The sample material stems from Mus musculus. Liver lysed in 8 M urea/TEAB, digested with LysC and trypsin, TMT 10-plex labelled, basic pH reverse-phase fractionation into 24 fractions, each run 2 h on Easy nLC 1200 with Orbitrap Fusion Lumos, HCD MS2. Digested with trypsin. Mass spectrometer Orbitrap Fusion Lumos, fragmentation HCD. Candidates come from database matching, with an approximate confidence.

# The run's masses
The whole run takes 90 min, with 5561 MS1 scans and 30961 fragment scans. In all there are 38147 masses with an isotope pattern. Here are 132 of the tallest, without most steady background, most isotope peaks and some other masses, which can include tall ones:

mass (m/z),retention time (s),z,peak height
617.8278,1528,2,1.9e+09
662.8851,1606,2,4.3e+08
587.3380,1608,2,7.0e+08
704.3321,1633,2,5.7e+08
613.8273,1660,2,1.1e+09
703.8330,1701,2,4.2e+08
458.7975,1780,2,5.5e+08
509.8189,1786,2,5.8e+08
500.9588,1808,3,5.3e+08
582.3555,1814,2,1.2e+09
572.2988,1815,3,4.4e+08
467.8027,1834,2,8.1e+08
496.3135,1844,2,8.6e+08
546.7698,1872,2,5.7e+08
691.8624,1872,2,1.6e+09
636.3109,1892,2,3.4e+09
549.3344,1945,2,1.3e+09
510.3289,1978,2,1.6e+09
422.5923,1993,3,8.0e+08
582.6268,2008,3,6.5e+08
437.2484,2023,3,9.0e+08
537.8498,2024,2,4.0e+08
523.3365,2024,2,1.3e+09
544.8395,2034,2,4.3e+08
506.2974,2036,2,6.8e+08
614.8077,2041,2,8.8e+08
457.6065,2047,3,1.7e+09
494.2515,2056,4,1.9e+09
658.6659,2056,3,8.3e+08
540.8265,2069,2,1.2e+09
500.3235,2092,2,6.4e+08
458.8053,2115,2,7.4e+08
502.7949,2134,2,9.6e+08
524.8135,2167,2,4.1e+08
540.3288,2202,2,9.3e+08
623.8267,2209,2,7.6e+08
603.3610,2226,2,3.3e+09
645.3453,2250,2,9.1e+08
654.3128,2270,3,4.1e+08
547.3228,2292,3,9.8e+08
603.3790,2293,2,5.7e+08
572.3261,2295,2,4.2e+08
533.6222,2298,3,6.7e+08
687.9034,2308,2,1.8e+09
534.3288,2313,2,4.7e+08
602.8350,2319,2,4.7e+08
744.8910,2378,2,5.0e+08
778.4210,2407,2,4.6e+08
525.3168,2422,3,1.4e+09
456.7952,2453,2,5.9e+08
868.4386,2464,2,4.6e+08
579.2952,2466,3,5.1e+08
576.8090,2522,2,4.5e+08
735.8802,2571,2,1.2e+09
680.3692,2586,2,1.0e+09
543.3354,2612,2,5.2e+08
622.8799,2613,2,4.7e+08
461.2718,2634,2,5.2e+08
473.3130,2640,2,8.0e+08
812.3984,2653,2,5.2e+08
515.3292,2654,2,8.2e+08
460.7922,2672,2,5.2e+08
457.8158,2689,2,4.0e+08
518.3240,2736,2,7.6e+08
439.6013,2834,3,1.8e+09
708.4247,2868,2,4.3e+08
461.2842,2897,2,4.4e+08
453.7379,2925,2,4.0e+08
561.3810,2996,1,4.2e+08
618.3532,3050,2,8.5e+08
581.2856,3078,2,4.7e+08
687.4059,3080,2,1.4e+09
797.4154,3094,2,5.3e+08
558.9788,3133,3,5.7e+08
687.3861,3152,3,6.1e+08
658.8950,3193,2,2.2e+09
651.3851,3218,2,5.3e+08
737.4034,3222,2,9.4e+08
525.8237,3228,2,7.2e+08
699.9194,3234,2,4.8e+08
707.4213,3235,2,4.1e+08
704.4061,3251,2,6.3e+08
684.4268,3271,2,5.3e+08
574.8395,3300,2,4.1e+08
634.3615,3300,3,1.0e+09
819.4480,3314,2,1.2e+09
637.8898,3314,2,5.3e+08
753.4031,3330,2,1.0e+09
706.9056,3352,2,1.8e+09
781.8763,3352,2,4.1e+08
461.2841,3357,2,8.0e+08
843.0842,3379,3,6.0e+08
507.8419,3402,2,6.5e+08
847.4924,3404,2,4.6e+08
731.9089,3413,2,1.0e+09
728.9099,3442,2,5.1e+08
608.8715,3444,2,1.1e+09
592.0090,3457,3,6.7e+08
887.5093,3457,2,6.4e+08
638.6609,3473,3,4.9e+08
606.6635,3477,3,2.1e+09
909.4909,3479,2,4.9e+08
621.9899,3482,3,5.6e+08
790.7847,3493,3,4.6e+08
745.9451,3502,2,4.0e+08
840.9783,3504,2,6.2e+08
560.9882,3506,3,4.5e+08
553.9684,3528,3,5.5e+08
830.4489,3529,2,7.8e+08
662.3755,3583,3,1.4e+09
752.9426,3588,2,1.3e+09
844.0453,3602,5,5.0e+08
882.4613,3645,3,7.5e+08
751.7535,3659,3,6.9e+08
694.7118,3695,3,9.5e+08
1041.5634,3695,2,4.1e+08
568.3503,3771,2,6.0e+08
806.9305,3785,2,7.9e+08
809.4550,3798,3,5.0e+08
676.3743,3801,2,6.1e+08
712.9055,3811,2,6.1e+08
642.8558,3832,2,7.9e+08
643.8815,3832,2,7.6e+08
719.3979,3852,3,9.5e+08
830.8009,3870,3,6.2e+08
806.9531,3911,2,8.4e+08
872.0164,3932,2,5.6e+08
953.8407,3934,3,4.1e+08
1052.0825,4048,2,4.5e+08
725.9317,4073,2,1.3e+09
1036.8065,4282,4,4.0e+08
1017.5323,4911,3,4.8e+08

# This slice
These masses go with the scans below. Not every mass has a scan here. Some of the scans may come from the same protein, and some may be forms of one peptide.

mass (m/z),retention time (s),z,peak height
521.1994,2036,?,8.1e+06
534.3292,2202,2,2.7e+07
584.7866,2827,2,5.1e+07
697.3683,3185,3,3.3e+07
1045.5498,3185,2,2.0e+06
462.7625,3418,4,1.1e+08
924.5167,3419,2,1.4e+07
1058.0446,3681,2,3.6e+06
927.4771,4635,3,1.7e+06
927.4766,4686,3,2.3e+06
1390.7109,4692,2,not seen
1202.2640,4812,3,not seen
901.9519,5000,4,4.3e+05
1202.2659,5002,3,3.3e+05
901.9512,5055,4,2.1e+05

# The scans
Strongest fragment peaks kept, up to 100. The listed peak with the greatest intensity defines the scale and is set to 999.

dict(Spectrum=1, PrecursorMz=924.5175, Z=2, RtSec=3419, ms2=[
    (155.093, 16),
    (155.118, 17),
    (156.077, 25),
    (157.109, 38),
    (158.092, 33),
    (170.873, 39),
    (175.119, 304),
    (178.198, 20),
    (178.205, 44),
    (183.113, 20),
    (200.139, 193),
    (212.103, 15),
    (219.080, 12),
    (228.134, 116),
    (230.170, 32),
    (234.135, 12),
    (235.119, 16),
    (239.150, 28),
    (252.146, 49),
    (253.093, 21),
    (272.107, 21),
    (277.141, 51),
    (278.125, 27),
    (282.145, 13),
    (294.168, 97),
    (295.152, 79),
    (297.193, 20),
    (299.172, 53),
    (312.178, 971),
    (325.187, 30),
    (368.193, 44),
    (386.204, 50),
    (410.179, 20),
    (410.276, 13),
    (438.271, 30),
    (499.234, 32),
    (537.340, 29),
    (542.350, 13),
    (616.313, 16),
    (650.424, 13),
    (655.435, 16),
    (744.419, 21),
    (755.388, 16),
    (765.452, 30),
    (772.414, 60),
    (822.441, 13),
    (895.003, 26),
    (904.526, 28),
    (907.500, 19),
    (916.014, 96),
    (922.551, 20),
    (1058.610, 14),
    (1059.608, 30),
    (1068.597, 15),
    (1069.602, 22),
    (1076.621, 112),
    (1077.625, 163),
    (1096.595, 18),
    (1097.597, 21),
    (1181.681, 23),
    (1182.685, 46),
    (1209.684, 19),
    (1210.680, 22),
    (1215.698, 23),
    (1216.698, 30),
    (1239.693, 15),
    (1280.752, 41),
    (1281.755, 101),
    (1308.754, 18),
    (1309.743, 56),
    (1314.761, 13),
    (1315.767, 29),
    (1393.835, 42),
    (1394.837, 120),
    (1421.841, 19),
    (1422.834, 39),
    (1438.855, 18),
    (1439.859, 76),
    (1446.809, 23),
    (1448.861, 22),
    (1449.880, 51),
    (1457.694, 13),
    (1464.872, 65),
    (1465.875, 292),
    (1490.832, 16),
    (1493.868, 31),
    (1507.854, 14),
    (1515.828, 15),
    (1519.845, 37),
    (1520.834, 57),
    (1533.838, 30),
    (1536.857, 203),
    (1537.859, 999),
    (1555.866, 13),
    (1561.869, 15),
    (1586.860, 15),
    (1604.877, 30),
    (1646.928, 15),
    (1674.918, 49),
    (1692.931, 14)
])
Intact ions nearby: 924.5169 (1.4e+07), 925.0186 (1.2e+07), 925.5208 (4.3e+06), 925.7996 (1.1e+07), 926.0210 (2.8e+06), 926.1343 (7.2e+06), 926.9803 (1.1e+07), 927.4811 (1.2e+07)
Fragment annotation:
ion	m/z
y1 +R	175.119
y2 +H	312.178
y8	922.551
y10 +PG	1076.621
b2 +NI	228.134
b3 +A	299.172
b4 +S	386.204
b6 +MV	616.313
b7 +R	772.414
b11	1096.595
b12 +L	1209.684
b13 +V	1308.754
b14 +I	1421.841
b15 +D	1536.857
y1-H2O	157.109
y1-NH3	158.092
y2-H2O	294.168
y2-NH3	295.152
y3-NH3	410.179
y10-H2O	1058.610
y11-NH3	1215.698
y12-NH3	1314.761
b3-NH3	282.145
b4-H2O	368.193
b5-H2O	499.234
b7-NH3	755.388
b15-NH3	1519.845
a2	200.139
a7	744.419
a11	1068.597
a12	1181.681
a13	1280.752
a14	1393.835
prec-NH3 2+	916.014
internal PGG	212.103
internal SM	219.080
internal DH	253.093
internal PGGL	325.187
internal PGGLL	438.271
internal PGGLLV	537.340
b11 13C	1097.597
b12 13C	1210.680
y11-NH3 13C	1216.698
Candidates:
- NIASMVRPGGLLVIDHR - firm, 99%

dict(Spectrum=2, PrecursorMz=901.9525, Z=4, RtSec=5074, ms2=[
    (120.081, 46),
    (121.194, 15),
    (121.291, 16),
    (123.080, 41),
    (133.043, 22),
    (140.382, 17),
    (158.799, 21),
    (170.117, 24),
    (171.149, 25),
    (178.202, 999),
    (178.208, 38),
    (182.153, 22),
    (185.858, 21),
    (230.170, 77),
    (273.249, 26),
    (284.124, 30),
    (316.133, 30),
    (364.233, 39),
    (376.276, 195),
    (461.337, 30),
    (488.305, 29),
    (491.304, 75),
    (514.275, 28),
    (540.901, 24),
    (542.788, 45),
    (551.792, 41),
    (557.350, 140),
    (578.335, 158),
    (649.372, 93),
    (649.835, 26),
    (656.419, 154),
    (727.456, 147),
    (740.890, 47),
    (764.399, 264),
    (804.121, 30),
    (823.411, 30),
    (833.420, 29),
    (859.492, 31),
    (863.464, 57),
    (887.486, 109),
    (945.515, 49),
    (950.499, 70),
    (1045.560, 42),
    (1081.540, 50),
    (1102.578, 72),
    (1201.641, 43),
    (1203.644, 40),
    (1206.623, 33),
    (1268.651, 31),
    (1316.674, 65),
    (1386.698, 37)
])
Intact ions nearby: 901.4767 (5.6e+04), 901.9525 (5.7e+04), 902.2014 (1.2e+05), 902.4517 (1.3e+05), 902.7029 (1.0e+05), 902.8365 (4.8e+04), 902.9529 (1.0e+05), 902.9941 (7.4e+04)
Fragment annotation:
ion	m/z
y1 +K[+229.1629]	376.276
y2 +D	491.304
y3 +S	578.335
y4 +A	649.372
y5 +D	764.399
y6 +V	863.464
y7 +S	950.499
y8 +M	1081.540
b3 +[+229.1629]-VLD	557.350
b4 +V	656.419
b5 +A	727.456
b6 +C[+57.0215]	887.486
b8 +GT	1045.560
b9 +G	1102.578
b10 +V	1201.641
b11 +D	1316.674
a6	859.492
imm. F	120.081
imm. C(cam)	133.043
intact tag	230.170
Candidates:
- [+229.1629]-VLDVAC[+57.0215]GTGVDSIM[+15.9949]LVEEGFSVMSVDASDK[+229.1629] - good, 95%

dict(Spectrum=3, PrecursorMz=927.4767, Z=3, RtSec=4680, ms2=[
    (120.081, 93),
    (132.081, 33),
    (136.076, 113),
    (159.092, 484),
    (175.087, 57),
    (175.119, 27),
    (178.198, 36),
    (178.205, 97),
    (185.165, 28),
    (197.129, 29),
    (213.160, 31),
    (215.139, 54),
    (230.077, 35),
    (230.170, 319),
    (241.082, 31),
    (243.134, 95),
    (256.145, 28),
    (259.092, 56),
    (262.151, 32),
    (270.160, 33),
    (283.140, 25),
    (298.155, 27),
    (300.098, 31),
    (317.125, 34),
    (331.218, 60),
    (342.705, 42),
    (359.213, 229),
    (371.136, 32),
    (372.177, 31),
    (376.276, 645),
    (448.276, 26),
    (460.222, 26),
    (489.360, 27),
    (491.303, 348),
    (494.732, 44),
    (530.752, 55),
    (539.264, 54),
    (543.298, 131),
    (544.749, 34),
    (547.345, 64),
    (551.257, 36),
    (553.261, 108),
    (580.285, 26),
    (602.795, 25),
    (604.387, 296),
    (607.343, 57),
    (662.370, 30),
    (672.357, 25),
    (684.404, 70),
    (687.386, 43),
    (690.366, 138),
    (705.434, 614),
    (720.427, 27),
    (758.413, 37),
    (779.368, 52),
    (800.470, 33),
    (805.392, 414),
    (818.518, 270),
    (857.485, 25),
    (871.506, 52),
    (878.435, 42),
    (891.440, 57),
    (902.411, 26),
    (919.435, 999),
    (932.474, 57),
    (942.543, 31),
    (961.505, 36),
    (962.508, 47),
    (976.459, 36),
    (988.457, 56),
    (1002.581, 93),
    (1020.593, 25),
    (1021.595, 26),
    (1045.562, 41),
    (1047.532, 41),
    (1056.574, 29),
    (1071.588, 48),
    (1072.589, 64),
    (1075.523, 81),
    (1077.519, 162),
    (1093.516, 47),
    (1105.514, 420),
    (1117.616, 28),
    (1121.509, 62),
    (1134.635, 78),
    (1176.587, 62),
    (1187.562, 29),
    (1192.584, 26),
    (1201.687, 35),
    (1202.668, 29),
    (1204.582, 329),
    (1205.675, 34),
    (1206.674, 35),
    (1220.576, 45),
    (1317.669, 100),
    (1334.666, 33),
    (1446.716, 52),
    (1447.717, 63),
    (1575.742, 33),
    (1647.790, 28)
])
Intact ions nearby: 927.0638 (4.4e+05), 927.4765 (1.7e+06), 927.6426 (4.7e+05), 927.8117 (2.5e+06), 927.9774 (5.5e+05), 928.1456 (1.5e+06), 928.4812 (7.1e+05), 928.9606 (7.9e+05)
Fragment annotation:
ion	m/z
y1 +K[+229.1629]	376.276
y2 +D	491.303
y3 +L	604.387
y4 +T	705.434
y5 +L	818.518
y6 +W[+15.9949]	1020.593
y7 +N	1134.635
y8 +A	1205.675
b1 +[+229.1629]-E	359.213
b3 +PS	543.298
b4 +F	690.366
b5 +D	805.392
b6 +N	919.435
b7 +W	1105.514
b8 +V	1204.582
b9 +I	1317.669
b10 +E	1446.716
b11 +E	1575.742
y6-H2O	1002.581
y7-NH3	1117.616
b4-H2O	672.357
b6-NH3	902.411
b8-NH3	1187.562
a1	331.218
a4	662.370
a6	891.440
a7	1077.519
a8	1176.587
internal VI-CO	185.165
internal LT-H2O	197.129
internal VI	213.160
internal LT	215.139
internal DN	230.077
internal EE-H2O	241.082
internal IE	243.134
internal EE	259.092
internal NW[+15.9949]	317.125
internal IEE	372.177
imm. F	120.081
imm. W	159.092
intact tag	230.170
y6 13C	1021.595
y8 13C	1206.674
b10 13C	1447.717
Candidates:
- [+229.1629]-EPSFDNWVIEEANW[+15.9949]LTLDK[+229.1629] - good, 90%

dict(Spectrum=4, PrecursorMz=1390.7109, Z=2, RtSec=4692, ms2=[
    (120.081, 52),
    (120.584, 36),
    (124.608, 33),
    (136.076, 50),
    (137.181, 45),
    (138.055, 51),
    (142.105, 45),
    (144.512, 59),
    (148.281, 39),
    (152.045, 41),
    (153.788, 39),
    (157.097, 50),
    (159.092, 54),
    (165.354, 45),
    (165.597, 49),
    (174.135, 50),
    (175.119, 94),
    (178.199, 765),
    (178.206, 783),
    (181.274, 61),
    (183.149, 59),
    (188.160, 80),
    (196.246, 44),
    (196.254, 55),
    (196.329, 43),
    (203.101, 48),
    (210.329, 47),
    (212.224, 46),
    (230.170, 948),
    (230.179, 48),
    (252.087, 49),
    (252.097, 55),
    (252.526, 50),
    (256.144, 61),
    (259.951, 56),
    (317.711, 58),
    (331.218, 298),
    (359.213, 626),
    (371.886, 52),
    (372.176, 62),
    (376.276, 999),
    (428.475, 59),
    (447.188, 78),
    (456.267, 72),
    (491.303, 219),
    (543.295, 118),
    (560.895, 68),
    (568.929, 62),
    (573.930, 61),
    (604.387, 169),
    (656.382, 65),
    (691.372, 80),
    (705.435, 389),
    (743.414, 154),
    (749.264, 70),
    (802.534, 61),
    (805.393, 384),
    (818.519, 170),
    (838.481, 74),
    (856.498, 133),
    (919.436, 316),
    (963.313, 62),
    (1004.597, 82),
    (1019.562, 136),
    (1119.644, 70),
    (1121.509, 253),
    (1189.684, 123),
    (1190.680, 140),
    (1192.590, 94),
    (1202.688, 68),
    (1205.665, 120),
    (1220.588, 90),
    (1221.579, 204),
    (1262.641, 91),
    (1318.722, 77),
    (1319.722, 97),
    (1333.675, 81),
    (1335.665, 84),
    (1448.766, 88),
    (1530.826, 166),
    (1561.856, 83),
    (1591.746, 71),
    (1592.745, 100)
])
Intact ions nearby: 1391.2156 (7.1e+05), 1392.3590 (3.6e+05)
Same neutral mass as scan 3, in a different charge state and at about the same time. A modification may sit on another residue here, which would move the fragments between the two sites. Recurring here: scan 3's b3, b5, b6, y1, y2, y3, y4 and y5.
Fragment annotation:
ion	m/z
y1 +K[+229.1629]	376.276
y2 +D	491.303
y3 +L	604.387
y4 +T	705.435
y5 +L	818.519
y6 +W	1004.597
y8 +AN	1189.684
y9 +E	1318.722
b1 +[+229.1629]-E	359.213
b2 +P	456.267
b3 +S	543.295
b5 +FD	805.393
b6 +N	919.436
b7 +W[+15.9949]	1121.509
b8 +V	1220.588
b9 +I	1333.675
b11 +EE	1591.746
a1	331.218
a8	1192.590
internal IEE	372.176
internal PSFD	447.188
imm. F	120.081
imm. W	159.092
intact tag	230.170
y8 13C	1190.680
y9 13C	1319.722
b11 13C	1592.745
Candidates:
- [+229.1629]-EPSFDNW[+15.9949]VIEEANWLTLDK[+229.1629] - good, 90%

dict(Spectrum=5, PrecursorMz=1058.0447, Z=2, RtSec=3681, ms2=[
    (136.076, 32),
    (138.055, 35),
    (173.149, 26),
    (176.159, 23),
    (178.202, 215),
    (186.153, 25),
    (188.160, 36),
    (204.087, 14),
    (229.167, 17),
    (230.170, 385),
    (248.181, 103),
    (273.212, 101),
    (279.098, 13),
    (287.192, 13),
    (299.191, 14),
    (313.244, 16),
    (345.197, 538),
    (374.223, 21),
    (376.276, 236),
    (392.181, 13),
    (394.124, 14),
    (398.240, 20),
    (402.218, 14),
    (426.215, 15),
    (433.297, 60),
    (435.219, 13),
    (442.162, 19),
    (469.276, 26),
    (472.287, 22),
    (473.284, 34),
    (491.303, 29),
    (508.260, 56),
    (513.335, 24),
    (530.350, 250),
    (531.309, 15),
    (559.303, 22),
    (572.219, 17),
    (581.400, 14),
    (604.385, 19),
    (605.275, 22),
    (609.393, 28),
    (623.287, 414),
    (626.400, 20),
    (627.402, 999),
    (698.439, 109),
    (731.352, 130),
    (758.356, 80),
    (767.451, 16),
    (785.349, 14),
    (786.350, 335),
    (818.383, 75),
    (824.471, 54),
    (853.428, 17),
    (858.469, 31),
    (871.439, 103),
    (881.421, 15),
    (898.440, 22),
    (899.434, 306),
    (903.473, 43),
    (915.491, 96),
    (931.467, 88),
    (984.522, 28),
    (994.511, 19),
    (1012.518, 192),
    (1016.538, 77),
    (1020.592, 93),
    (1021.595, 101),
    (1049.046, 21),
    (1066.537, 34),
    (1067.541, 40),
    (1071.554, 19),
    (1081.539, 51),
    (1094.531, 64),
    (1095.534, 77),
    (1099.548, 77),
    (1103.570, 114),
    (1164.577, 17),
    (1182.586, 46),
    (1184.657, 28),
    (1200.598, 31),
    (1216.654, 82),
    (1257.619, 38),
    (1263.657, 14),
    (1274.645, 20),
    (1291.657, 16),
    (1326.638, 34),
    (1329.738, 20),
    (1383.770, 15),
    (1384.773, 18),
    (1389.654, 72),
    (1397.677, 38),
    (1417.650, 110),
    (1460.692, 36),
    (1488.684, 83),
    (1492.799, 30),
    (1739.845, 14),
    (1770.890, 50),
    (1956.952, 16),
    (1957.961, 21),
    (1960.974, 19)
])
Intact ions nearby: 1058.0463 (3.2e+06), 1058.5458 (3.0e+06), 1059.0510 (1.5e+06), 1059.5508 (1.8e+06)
Fragment annotation:
ion	m/z
y1 +K[+229.1629]	376.276
y2 +G	433.297
y3 +P	530.350
y4 +P	627.402
y5 +A	698.439
y6 +C[+57.0215]	858.469
y7 +G	915.491
y8 +T	1016.538
y9 +S	1103.570
y10 +L	1216.654
y11 +I	1329.738
y12 +Y	1492.799
y14 +YD	1770.890
b1 +[+229.1629]-N[+0.9840]	345.197
b2 +Y	508.260
b3 +D	623.287
b4 +Y	786.350
b5 +I	899.434
b6 +L	1012.518
b7 +S	1099.548
b8 +T	1200.598
b9 +G	1257.619
b10 +C[+57.0215]	1417.650
b11 +A	1488.684
y4-H2O	609.393
b3-H2O	605.275
b5-H2O	881.421
b6-H2O	994.511
b7-H2O	1081.539
b8-H2O	1182.586
a4	758.356
a5	871.439
a6	984.522
a7	1071.554
a10	1389.654
a11	1460.692
prec-H2O 2+	1049.046
internal YD	279.098
internal DYI	392.181
internal YDY	442.162
imm. Y	136.076
intact tag	230.170
Candidates:
- [+229.1629]-N[+0.9840]YDYILSTGC[+57.0215]APPGK[+229.1629] - firm, 99%

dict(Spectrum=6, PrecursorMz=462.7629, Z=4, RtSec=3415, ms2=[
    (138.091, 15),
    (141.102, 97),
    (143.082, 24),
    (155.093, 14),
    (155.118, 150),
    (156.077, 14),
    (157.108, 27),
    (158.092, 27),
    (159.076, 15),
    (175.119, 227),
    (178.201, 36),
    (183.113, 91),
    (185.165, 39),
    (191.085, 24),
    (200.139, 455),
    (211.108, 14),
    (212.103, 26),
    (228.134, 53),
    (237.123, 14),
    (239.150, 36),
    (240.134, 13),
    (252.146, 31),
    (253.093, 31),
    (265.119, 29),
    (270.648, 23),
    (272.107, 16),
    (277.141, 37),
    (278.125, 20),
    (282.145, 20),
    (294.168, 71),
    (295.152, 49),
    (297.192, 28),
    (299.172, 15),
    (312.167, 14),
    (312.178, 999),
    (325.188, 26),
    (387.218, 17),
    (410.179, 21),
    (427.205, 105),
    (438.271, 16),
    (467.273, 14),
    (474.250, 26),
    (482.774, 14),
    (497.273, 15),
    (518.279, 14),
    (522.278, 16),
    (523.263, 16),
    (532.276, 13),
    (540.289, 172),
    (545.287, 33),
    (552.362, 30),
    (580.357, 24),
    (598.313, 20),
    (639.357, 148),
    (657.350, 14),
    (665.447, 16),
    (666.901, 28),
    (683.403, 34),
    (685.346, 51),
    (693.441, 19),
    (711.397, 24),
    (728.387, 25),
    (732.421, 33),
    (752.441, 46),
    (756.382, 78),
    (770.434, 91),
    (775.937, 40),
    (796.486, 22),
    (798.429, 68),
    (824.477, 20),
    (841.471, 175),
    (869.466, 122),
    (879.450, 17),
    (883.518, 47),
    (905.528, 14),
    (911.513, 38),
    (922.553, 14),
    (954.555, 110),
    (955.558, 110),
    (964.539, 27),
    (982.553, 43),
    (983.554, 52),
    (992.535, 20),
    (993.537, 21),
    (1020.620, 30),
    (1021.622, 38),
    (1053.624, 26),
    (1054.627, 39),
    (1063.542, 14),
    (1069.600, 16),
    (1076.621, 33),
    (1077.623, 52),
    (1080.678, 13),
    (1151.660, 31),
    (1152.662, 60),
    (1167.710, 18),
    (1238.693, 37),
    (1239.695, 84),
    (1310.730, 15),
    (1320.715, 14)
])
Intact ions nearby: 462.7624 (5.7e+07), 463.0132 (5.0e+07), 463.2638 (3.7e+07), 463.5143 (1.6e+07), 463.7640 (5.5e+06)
Same neutral mass as scan 1, in a different charge state and at about the same time. Shared peaks include scan 1's b2, b3, y1, y2, y8 and y10.
Fragment annotation:
ion	m/z
y1 +R	175.119
y2 +H	312.178
y3 +D	427.205
y4 +I	540.289
y4 2+	270.648
y5 +V	639.357
y6 +L	752.441
y8 +GL	922.553
y10 +PG	1076.621
b2 +NI	228.134
b3 +A	299.172
b8	869.466
y1-H2O	157.108
y1-NH3	158.092
y2-H2O	294.168
y2-NH3	295.152
y3-NH3	410.179
y4-H2O	522.278
y4-NH3	523.263
y8-NH3	905.528
b2-NH3	211.108
b3-NH3	282.145
a2	200.139
a8	841.471
internal AS	159.076
internal PGG	212.103
internal DH	253.093
internal PGGL	325.188
internal MVR	387.218
internal PGGLL	438.271
internal SMVR	474.250
Candidates:
- NIASMVRPGGLLVIDHR - firm, 99%

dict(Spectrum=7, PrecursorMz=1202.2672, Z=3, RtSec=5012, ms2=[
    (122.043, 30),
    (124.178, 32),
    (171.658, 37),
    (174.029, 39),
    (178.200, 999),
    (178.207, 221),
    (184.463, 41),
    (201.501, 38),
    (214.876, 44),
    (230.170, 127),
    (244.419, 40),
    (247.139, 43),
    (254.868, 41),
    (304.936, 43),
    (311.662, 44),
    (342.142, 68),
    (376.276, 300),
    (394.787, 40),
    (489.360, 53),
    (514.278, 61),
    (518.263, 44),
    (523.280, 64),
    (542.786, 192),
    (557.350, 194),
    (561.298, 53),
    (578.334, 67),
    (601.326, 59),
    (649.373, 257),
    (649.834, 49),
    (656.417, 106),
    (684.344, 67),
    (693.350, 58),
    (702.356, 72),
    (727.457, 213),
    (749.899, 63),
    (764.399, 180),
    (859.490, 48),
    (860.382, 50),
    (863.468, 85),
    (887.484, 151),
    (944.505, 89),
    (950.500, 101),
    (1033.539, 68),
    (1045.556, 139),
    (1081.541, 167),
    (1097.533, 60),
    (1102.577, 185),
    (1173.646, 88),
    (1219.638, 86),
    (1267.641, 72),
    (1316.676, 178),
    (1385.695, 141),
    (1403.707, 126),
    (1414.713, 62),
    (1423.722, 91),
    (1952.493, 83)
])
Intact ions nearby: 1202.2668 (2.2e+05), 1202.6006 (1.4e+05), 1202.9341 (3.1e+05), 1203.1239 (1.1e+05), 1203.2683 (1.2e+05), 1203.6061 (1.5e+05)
The same neutral mass as scan 2, at another charge. Shared peaks include that scan's b11, y1, y3, y4, y5, y6, y7 and y8.
Fragment annotation:
ion	m/z
y1 +K[+229.1629]	376.276
y3 +SD	578.334
y4 +A	649.373
y5 +D	764.399
y6 +V	863.468
y7 +S	950.500
y8 +M	1081.541
y10 +SV	1267.641
y11 +F	1414.713
b3 +[+229.1629]-VLD	557.350
b4 +V	656.417
b5 +A	727.457
b6 +C[+57.0215]	887.484
b7 +G	944.505
b8 +T	1045.556
b9 +G	1102.577
b11 +VD	1316.676
b12 +S	1403.707
b12-H2O	1385.695
a6	859.490
intact tag	230.170
Candidates:
- [+229.1629]-VLDVAC[+57.0215]GTGVDSIM[+15.9949]LVEEGFSVMSVDASDK[+229.1629] - firm, 98%

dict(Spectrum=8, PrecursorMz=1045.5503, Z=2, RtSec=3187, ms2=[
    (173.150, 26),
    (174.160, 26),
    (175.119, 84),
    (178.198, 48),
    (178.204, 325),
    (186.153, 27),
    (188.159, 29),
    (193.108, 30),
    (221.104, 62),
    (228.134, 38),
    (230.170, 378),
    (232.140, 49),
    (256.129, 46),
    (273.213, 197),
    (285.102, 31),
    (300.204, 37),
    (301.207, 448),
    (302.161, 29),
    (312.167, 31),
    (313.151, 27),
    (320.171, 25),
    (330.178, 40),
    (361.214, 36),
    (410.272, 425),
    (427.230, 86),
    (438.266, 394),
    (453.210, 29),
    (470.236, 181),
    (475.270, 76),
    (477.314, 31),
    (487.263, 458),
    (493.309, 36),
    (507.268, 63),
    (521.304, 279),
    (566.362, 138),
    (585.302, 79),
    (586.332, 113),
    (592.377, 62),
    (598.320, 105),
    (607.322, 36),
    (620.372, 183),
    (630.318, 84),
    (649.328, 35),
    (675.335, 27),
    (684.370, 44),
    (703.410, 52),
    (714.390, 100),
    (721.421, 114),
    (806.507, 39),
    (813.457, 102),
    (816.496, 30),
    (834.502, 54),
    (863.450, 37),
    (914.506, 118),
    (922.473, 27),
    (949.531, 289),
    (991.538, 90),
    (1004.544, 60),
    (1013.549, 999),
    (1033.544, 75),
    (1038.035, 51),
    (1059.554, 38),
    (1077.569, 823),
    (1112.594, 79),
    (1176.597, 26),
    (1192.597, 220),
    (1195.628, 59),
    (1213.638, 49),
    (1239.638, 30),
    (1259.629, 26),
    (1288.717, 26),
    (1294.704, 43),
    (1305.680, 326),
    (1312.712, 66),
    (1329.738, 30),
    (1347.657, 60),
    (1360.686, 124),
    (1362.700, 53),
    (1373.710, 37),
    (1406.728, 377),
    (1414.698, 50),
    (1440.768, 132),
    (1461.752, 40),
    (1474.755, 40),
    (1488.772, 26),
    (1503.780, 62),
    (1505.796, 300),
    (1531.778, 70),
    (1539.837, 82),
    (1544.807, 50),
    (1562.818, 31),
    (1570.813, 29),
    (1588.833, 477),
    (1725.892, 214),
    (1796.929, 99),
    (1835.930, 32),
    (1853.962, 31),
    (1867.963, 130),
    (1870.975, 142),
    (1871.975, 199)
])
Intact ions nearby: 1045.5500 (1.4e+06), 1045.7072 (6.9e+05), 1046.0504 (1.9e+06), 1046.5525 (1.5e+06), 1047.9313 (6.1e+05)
Fragment annotation:
ion	m/z
y1 +R	175.119
y2 +G	232.140
y5 +PGT	487.263
y6 +V	586.332
y7 +Q	714.390
y8 +V	813.457
y9 +T	914.506
y10 +Y	1077.569
y11 +D	1192.597
y12 +L	1305.680
y13 +T	1406.728
y14 +V	1505.796
b1 +[+229.1629]-A	301.207
b2 +H	438.266
b3 +M[+15.9949]	585.302
b4 +V	684.370
b8	1176.597
y5-NH3	470.236
y10-H2O	1059.554
y14-NH3	1488.772
y15-CH4SO	1588.833
y16-CH4SO	1725.892
b3-CH4SO	521.304
b4-CH4SO	620.372
b5-CH4SO	721.421
b6-CH4SO	834.502
b7-CH4SO	949.531
b8-CH4SO	1112.594
b9-CH4SO	1213.638
b9-H2O	1259.629
b9-H2O 2+	630.318
b10-CH4SO	1312.712
b11-CH4SO	1440.768
b12-CH4SO	1539.837
a1	273.213
a2	410.272
prec-CH4SO 2+	1013.549
internal VQ	228.134
internal PGT	256.129
internal HM[+15.9949]	285.102
internal PGTG	313.151
intact tag	230.170
Candidates:
- [+229.1629]-AHM[+15.9949]VTLDYTVQVPGTGR - firm, 99%

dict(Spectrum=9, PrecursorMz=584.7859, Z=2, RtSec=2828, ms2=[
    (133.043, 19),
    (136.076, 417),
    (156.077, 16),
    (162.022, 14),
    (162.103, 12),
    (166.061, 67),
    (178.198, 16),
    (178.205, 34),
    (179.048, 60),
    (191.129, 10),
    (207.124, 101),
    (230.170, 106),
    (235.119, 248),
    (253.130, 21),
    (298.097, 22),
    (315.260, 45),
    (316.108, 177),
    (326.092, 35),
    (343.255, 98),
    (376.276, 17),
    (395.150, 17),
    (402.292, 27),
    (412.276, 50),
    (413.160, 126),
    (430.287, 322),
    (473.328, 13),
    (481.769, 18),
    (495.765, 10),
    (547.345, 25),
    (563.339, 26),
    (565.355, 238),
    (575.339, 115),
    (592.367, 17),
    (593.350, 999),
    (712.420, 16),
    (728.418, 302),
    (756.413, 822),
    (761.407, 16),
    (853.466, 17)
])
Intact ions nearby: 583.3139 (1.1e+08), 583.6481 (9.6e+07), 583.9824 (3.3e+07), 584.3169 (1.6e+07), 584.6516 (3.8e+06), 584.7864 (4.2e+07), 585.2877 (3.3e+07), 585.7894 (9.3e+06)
Fragment annotation:
ion	m/z
y1 +C[+57.0215]	179.048
y2 +H	316.108
y3 +P	413.160
b1 +[+229.1629]-L	343.255
b2 +S	430.287
b3 +Y	593.350
b4 +Y	756.413
b5 +P	853.466
b6 2+ +H	495.765
y2-H2O	298.097
y3-H2O	395.150
b2-H2O	412.276
b3-H2O	575.339
a1	315.260
a2	402.292
a3	565.355
a4	728.418
internal PH-CO	207.124
internal PH	235.119
imm. C(cam)	133.043
imm. Y	136.076
intact tag	230.170
Candidates:
- [+229.1629]-LSYYPHC[+57.0215] - firm, 99%

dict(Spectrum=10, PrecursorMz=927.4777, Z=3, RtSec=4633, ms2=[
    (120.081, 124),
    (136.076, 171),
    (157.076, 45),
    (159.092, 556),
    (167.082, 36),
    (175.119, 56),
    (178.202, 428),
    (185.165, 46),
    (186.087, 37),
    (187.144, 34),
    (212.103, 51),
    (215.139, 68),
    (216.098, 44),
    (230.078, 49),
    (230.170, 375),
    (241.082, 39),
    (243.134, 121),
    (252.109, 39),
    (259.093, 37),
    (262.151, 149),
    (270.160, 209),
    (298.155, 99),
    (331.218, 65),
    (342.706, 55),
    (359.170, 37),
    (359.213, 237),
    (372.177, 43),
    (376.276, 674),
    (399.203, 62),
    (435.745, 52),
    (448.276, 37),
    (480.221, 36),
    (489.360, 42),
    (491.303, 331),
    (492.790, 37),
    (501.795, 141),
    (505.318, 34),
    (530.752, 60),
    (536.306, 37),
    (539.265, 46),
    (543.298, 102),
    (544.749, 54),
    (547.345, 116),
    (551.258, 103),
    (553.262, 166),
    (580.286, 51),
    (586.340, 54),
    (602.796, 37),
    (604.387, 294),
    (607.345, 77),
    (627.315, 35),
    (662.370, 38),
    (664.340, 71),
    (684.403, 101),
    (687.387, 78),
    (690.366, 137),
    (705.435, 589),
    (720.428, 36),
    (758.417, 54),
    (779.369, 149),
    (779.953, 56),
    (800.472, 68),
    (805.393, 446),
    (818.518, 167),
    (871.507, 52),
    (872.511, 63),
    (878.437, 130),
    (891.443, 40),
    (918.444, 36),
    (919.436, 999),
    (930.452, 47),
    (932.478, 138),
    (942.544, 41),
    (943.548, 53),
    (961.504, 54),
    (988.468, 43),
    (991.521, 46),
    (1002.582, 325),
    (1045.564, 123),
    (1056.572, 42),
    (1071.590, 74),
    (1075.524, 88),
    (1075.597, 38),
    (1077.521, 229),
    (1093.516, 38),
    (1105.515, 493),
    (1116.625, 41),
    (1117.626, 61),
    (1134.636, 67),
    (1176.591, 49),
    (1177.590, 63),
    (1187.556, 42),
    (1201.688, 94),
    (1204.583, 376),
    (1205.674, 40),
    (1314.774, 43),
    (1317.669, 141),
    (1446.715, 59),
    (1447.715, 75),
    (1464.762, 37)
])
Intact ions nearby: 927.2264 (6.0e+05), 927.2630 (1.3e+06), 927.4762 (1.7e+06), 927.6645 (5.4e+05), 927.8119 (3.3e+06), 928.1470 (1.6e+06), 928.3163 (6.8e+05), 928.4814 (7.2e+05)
The same precursor as scan 3. Shared peaks include scan 3's b10, y1, y2, y3, y4, y5, y7 and y8.
Fragment annotation:
ion	m/z
y1 +K[+229.1629]	376.276
y2 +D	491.303
y3 +L	604.387
y4 +T	705.435
y5 +L	818.518
y7 +NW[+15.9949]	1134.636
y8 +A	1205.674
b1 +[+229.1629]-E	359.213
b3 +PS	543.298
b4 +F	690.366
b5 +D	805.393
b6 +N	919.436
b7 +W	1105.515
b8 +V	1204.583
b9 +I	1317.669
b10 +E	1446.715
y6-H2O	1002.582
y6-H2O 2+	501.795
y7-H2O	1116.625
b8-NH3	1187.556
a1	331.218
a4	662.370
a6	891.443
a7	1077.521
a8	1176.591
internal AN	186.087
internal LT-CO	187.144
internal LT	215.139
internal DN	230.078
internal EE-H2O	241.082
internal IE	243.134
internal EE	259.093
internal IEE	372.177
imm. F	120.081
imm. W	159.092
intact tag	230.170
a8 13C	1177.590
b10 13C	1447.715
Candidates:
- [+229.1629]-EPSFDNWVIEEANW[+15.9949]LTLDK[+229.1629] - fair, 75%

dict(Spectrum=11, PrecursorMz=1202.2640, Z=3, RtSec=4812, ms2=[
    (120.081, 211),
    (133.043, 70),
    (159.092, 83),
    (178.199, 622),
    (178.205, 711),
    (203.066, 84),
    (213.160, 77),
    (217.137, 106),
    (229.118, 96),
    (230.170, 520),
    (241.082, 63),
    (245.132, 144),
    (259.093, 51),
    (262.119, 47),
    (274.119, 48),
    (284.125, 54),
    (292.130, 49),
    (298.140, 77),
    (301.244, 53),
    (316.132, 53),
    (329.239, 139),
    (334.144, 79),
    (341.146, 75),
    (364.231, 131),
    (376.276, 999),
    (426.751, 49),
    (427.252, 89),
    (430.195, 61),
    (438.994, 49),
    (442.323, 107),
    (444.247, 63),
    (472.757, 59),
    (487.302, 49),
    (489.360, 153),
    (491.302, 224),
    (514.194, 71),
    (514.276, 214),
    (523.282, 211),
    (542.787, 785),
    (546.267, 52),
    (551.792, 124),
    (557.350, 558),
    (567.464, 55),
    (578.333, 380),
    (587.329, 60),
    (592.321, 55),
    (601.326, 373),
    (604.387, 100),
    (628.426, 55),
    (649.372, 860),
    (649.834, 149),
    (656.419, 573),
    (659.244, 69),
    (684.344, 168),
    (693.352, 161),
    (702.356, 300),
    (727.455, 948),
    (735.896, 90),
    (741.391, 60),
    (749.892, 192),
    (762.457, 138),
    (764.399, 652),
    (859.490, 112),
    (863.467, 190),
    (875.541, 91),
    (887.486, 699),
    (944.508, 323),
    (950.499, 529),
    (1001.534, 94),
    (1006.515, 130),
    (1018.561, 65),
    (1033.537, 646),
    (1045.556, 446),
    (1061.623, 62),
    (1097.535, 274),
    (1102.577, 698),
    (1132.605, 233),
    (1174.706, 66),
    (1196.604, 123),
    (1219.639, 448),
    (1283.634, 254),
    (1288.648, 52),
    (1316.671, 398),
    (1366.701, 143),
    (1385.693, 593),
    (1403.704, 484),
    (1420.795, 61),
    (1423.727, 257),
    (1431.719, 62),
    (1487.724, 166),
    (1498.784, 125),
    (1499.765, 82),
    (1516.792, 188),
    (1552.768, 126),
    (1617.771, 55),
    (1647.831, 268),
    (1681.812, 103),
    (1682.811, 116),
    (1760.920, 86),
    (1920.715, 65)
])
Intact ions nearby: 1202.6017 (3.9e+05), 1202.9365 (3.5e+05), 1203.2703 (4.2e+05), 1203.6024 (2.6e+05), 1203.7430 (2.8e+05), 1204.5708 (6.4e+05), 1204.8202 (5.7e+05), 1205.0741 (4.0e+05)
Same precursor as scan 7, but 3 min earlier. A modification may sit on another residue here, which would move the fragments between the two sites. Recurring here: that scan's b11, b12, y1, y3, y4, y5, y6 and y7.
Fragment annotation:
ion	m/z
y1 +K[+229.1629]	376.276
y2 +D	491.302
y3 +S	578.333
y4 +A	649.372
y5 +D	764.399
y6 +V	863.467
y7 +S	950.499
y8 +M[+15.9949]	1097.535
y9 +V	1196.604
y10 +S	1283.634
y12 +GF	1487.724
b1 +[+229.1629]-V	329.239
b2 +L	442.323
b3 +D	557.350
b4 +V	656.419
b5 +A	727.455
b6 +C[+57.0215]	887.486
b7 +G	944.508
b8 +T	1045.556
b9 +G	1102.577
b11 +VD	1316.671
b12 +S	1403.704
b13 +I	1516.792
b14 +M	1647.831
b15 +L	1760.920
y8-CH4SO	1033.537
y9-CH4SO	1132.605
y10-CH4SO	1219.639
y11-CH4SO	1366.701
y12-CH4SO	1423.727
y13-CH4SO	1552.768
y14-CH4SO	1681.812
b12-H2O	1385.693
b13-H2O	1498.784
a1	301.244
a4	628.426
a6	859.490
internal DS	203.066
internal LV	213.160
internal IM-CO	217.137
internal LD	229.118
internal EE-H2O	241.082
internal IM	245.132
internal EE	259.093
internal GFS-H2O	274.119
internal GFS	292.130
internal SVM[+15.9949]-H2O	316.132
internal SVM[+15.9949]	334.144
imm. F	120.081
imm. C(cam)	133.043
intact tag	230.170
y14-CH4SO 13C	1682.811
Candidates:
- [+229.1629]-VLDVAC[+57.0215]GTGVDSIMLVEEGFSVM[+15.9949]SVDASDK[+229.1629] - firm, 99%

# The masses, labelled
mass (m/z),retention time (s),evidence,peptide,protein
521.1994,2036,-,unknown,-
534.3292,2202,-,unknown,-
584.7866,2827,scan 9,[+229.1629]-LSYYPHC[+57.0215],Gnmt
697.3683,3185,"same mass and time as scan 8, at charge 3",[+229.1629]-AHM[+15.9949]VTLDYTVQVPGTGR,Gnmt
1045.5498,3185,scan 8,[+229.1629]-AHM[+15.9949]VTLDYTVQVPGTGR,Gnmt
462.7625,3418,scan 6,NIASMVRPGGLLVIDHR,Gnmt
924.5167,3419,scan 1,NIASMVRPGGLLVIDHR,Gnmt
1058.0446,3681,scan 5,[+229.1629]-N[+0.9840]YDYILSTGC[+57.0215]APPGK[+229.1629],Gnmt
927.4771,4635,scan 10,[+229.1629]-EPSFDNWVIEEANW[+15.9949]LTLDK[+229.1629] (uncertain),"Gnmt, if the peptide is right"
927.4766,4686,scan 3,[+229.1629]-EPSFDNWVIEEANW[+15.9949]LTLDK[+229.1629],Gnmt
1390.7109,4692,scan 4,[+229.1629]-EPSFDNW[+15.9949]VIEEANWLTLDK[+229.1629],Gnmt
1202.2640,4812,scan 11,[+229.1629]-VLDVAC[+57.0215]GTGVDSIMLVEEGFSVM[+15.9949]SVDASDK[+229.1629],Gnmt
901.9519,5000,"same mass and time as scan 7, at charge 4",[+229.1629]-VLDVAC[+57.0215]GTGVDSIM[+15.9949]LVEEGFSVMSVDASDK[+229.1629],Gnmt
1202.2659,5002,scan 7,[+229.1629]-VLDVAC[+57.0215]GTGVDSIM[+15.9949]LVEEGFSVMSVDASDK[+229.1629],Gnmt
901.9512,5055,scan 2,[+229.1629]-VLDVAC[+57.0215]GTGVDSIM[+15.9949]LVEEGFSVMSVDASDK[+229.1629],Gnmt

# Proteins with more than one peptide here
- Scans 1, 2, 3, 4, 5, 6, 7, 8, 9 and 11: 6 peptides of Glycine N-methyltransferase (Gnmt, Q9QXF8). These scans cover residues 61-90, 105-123, 160-191, 214-230 and 241-247 of its 293 residues. Scan 10 may belong here too.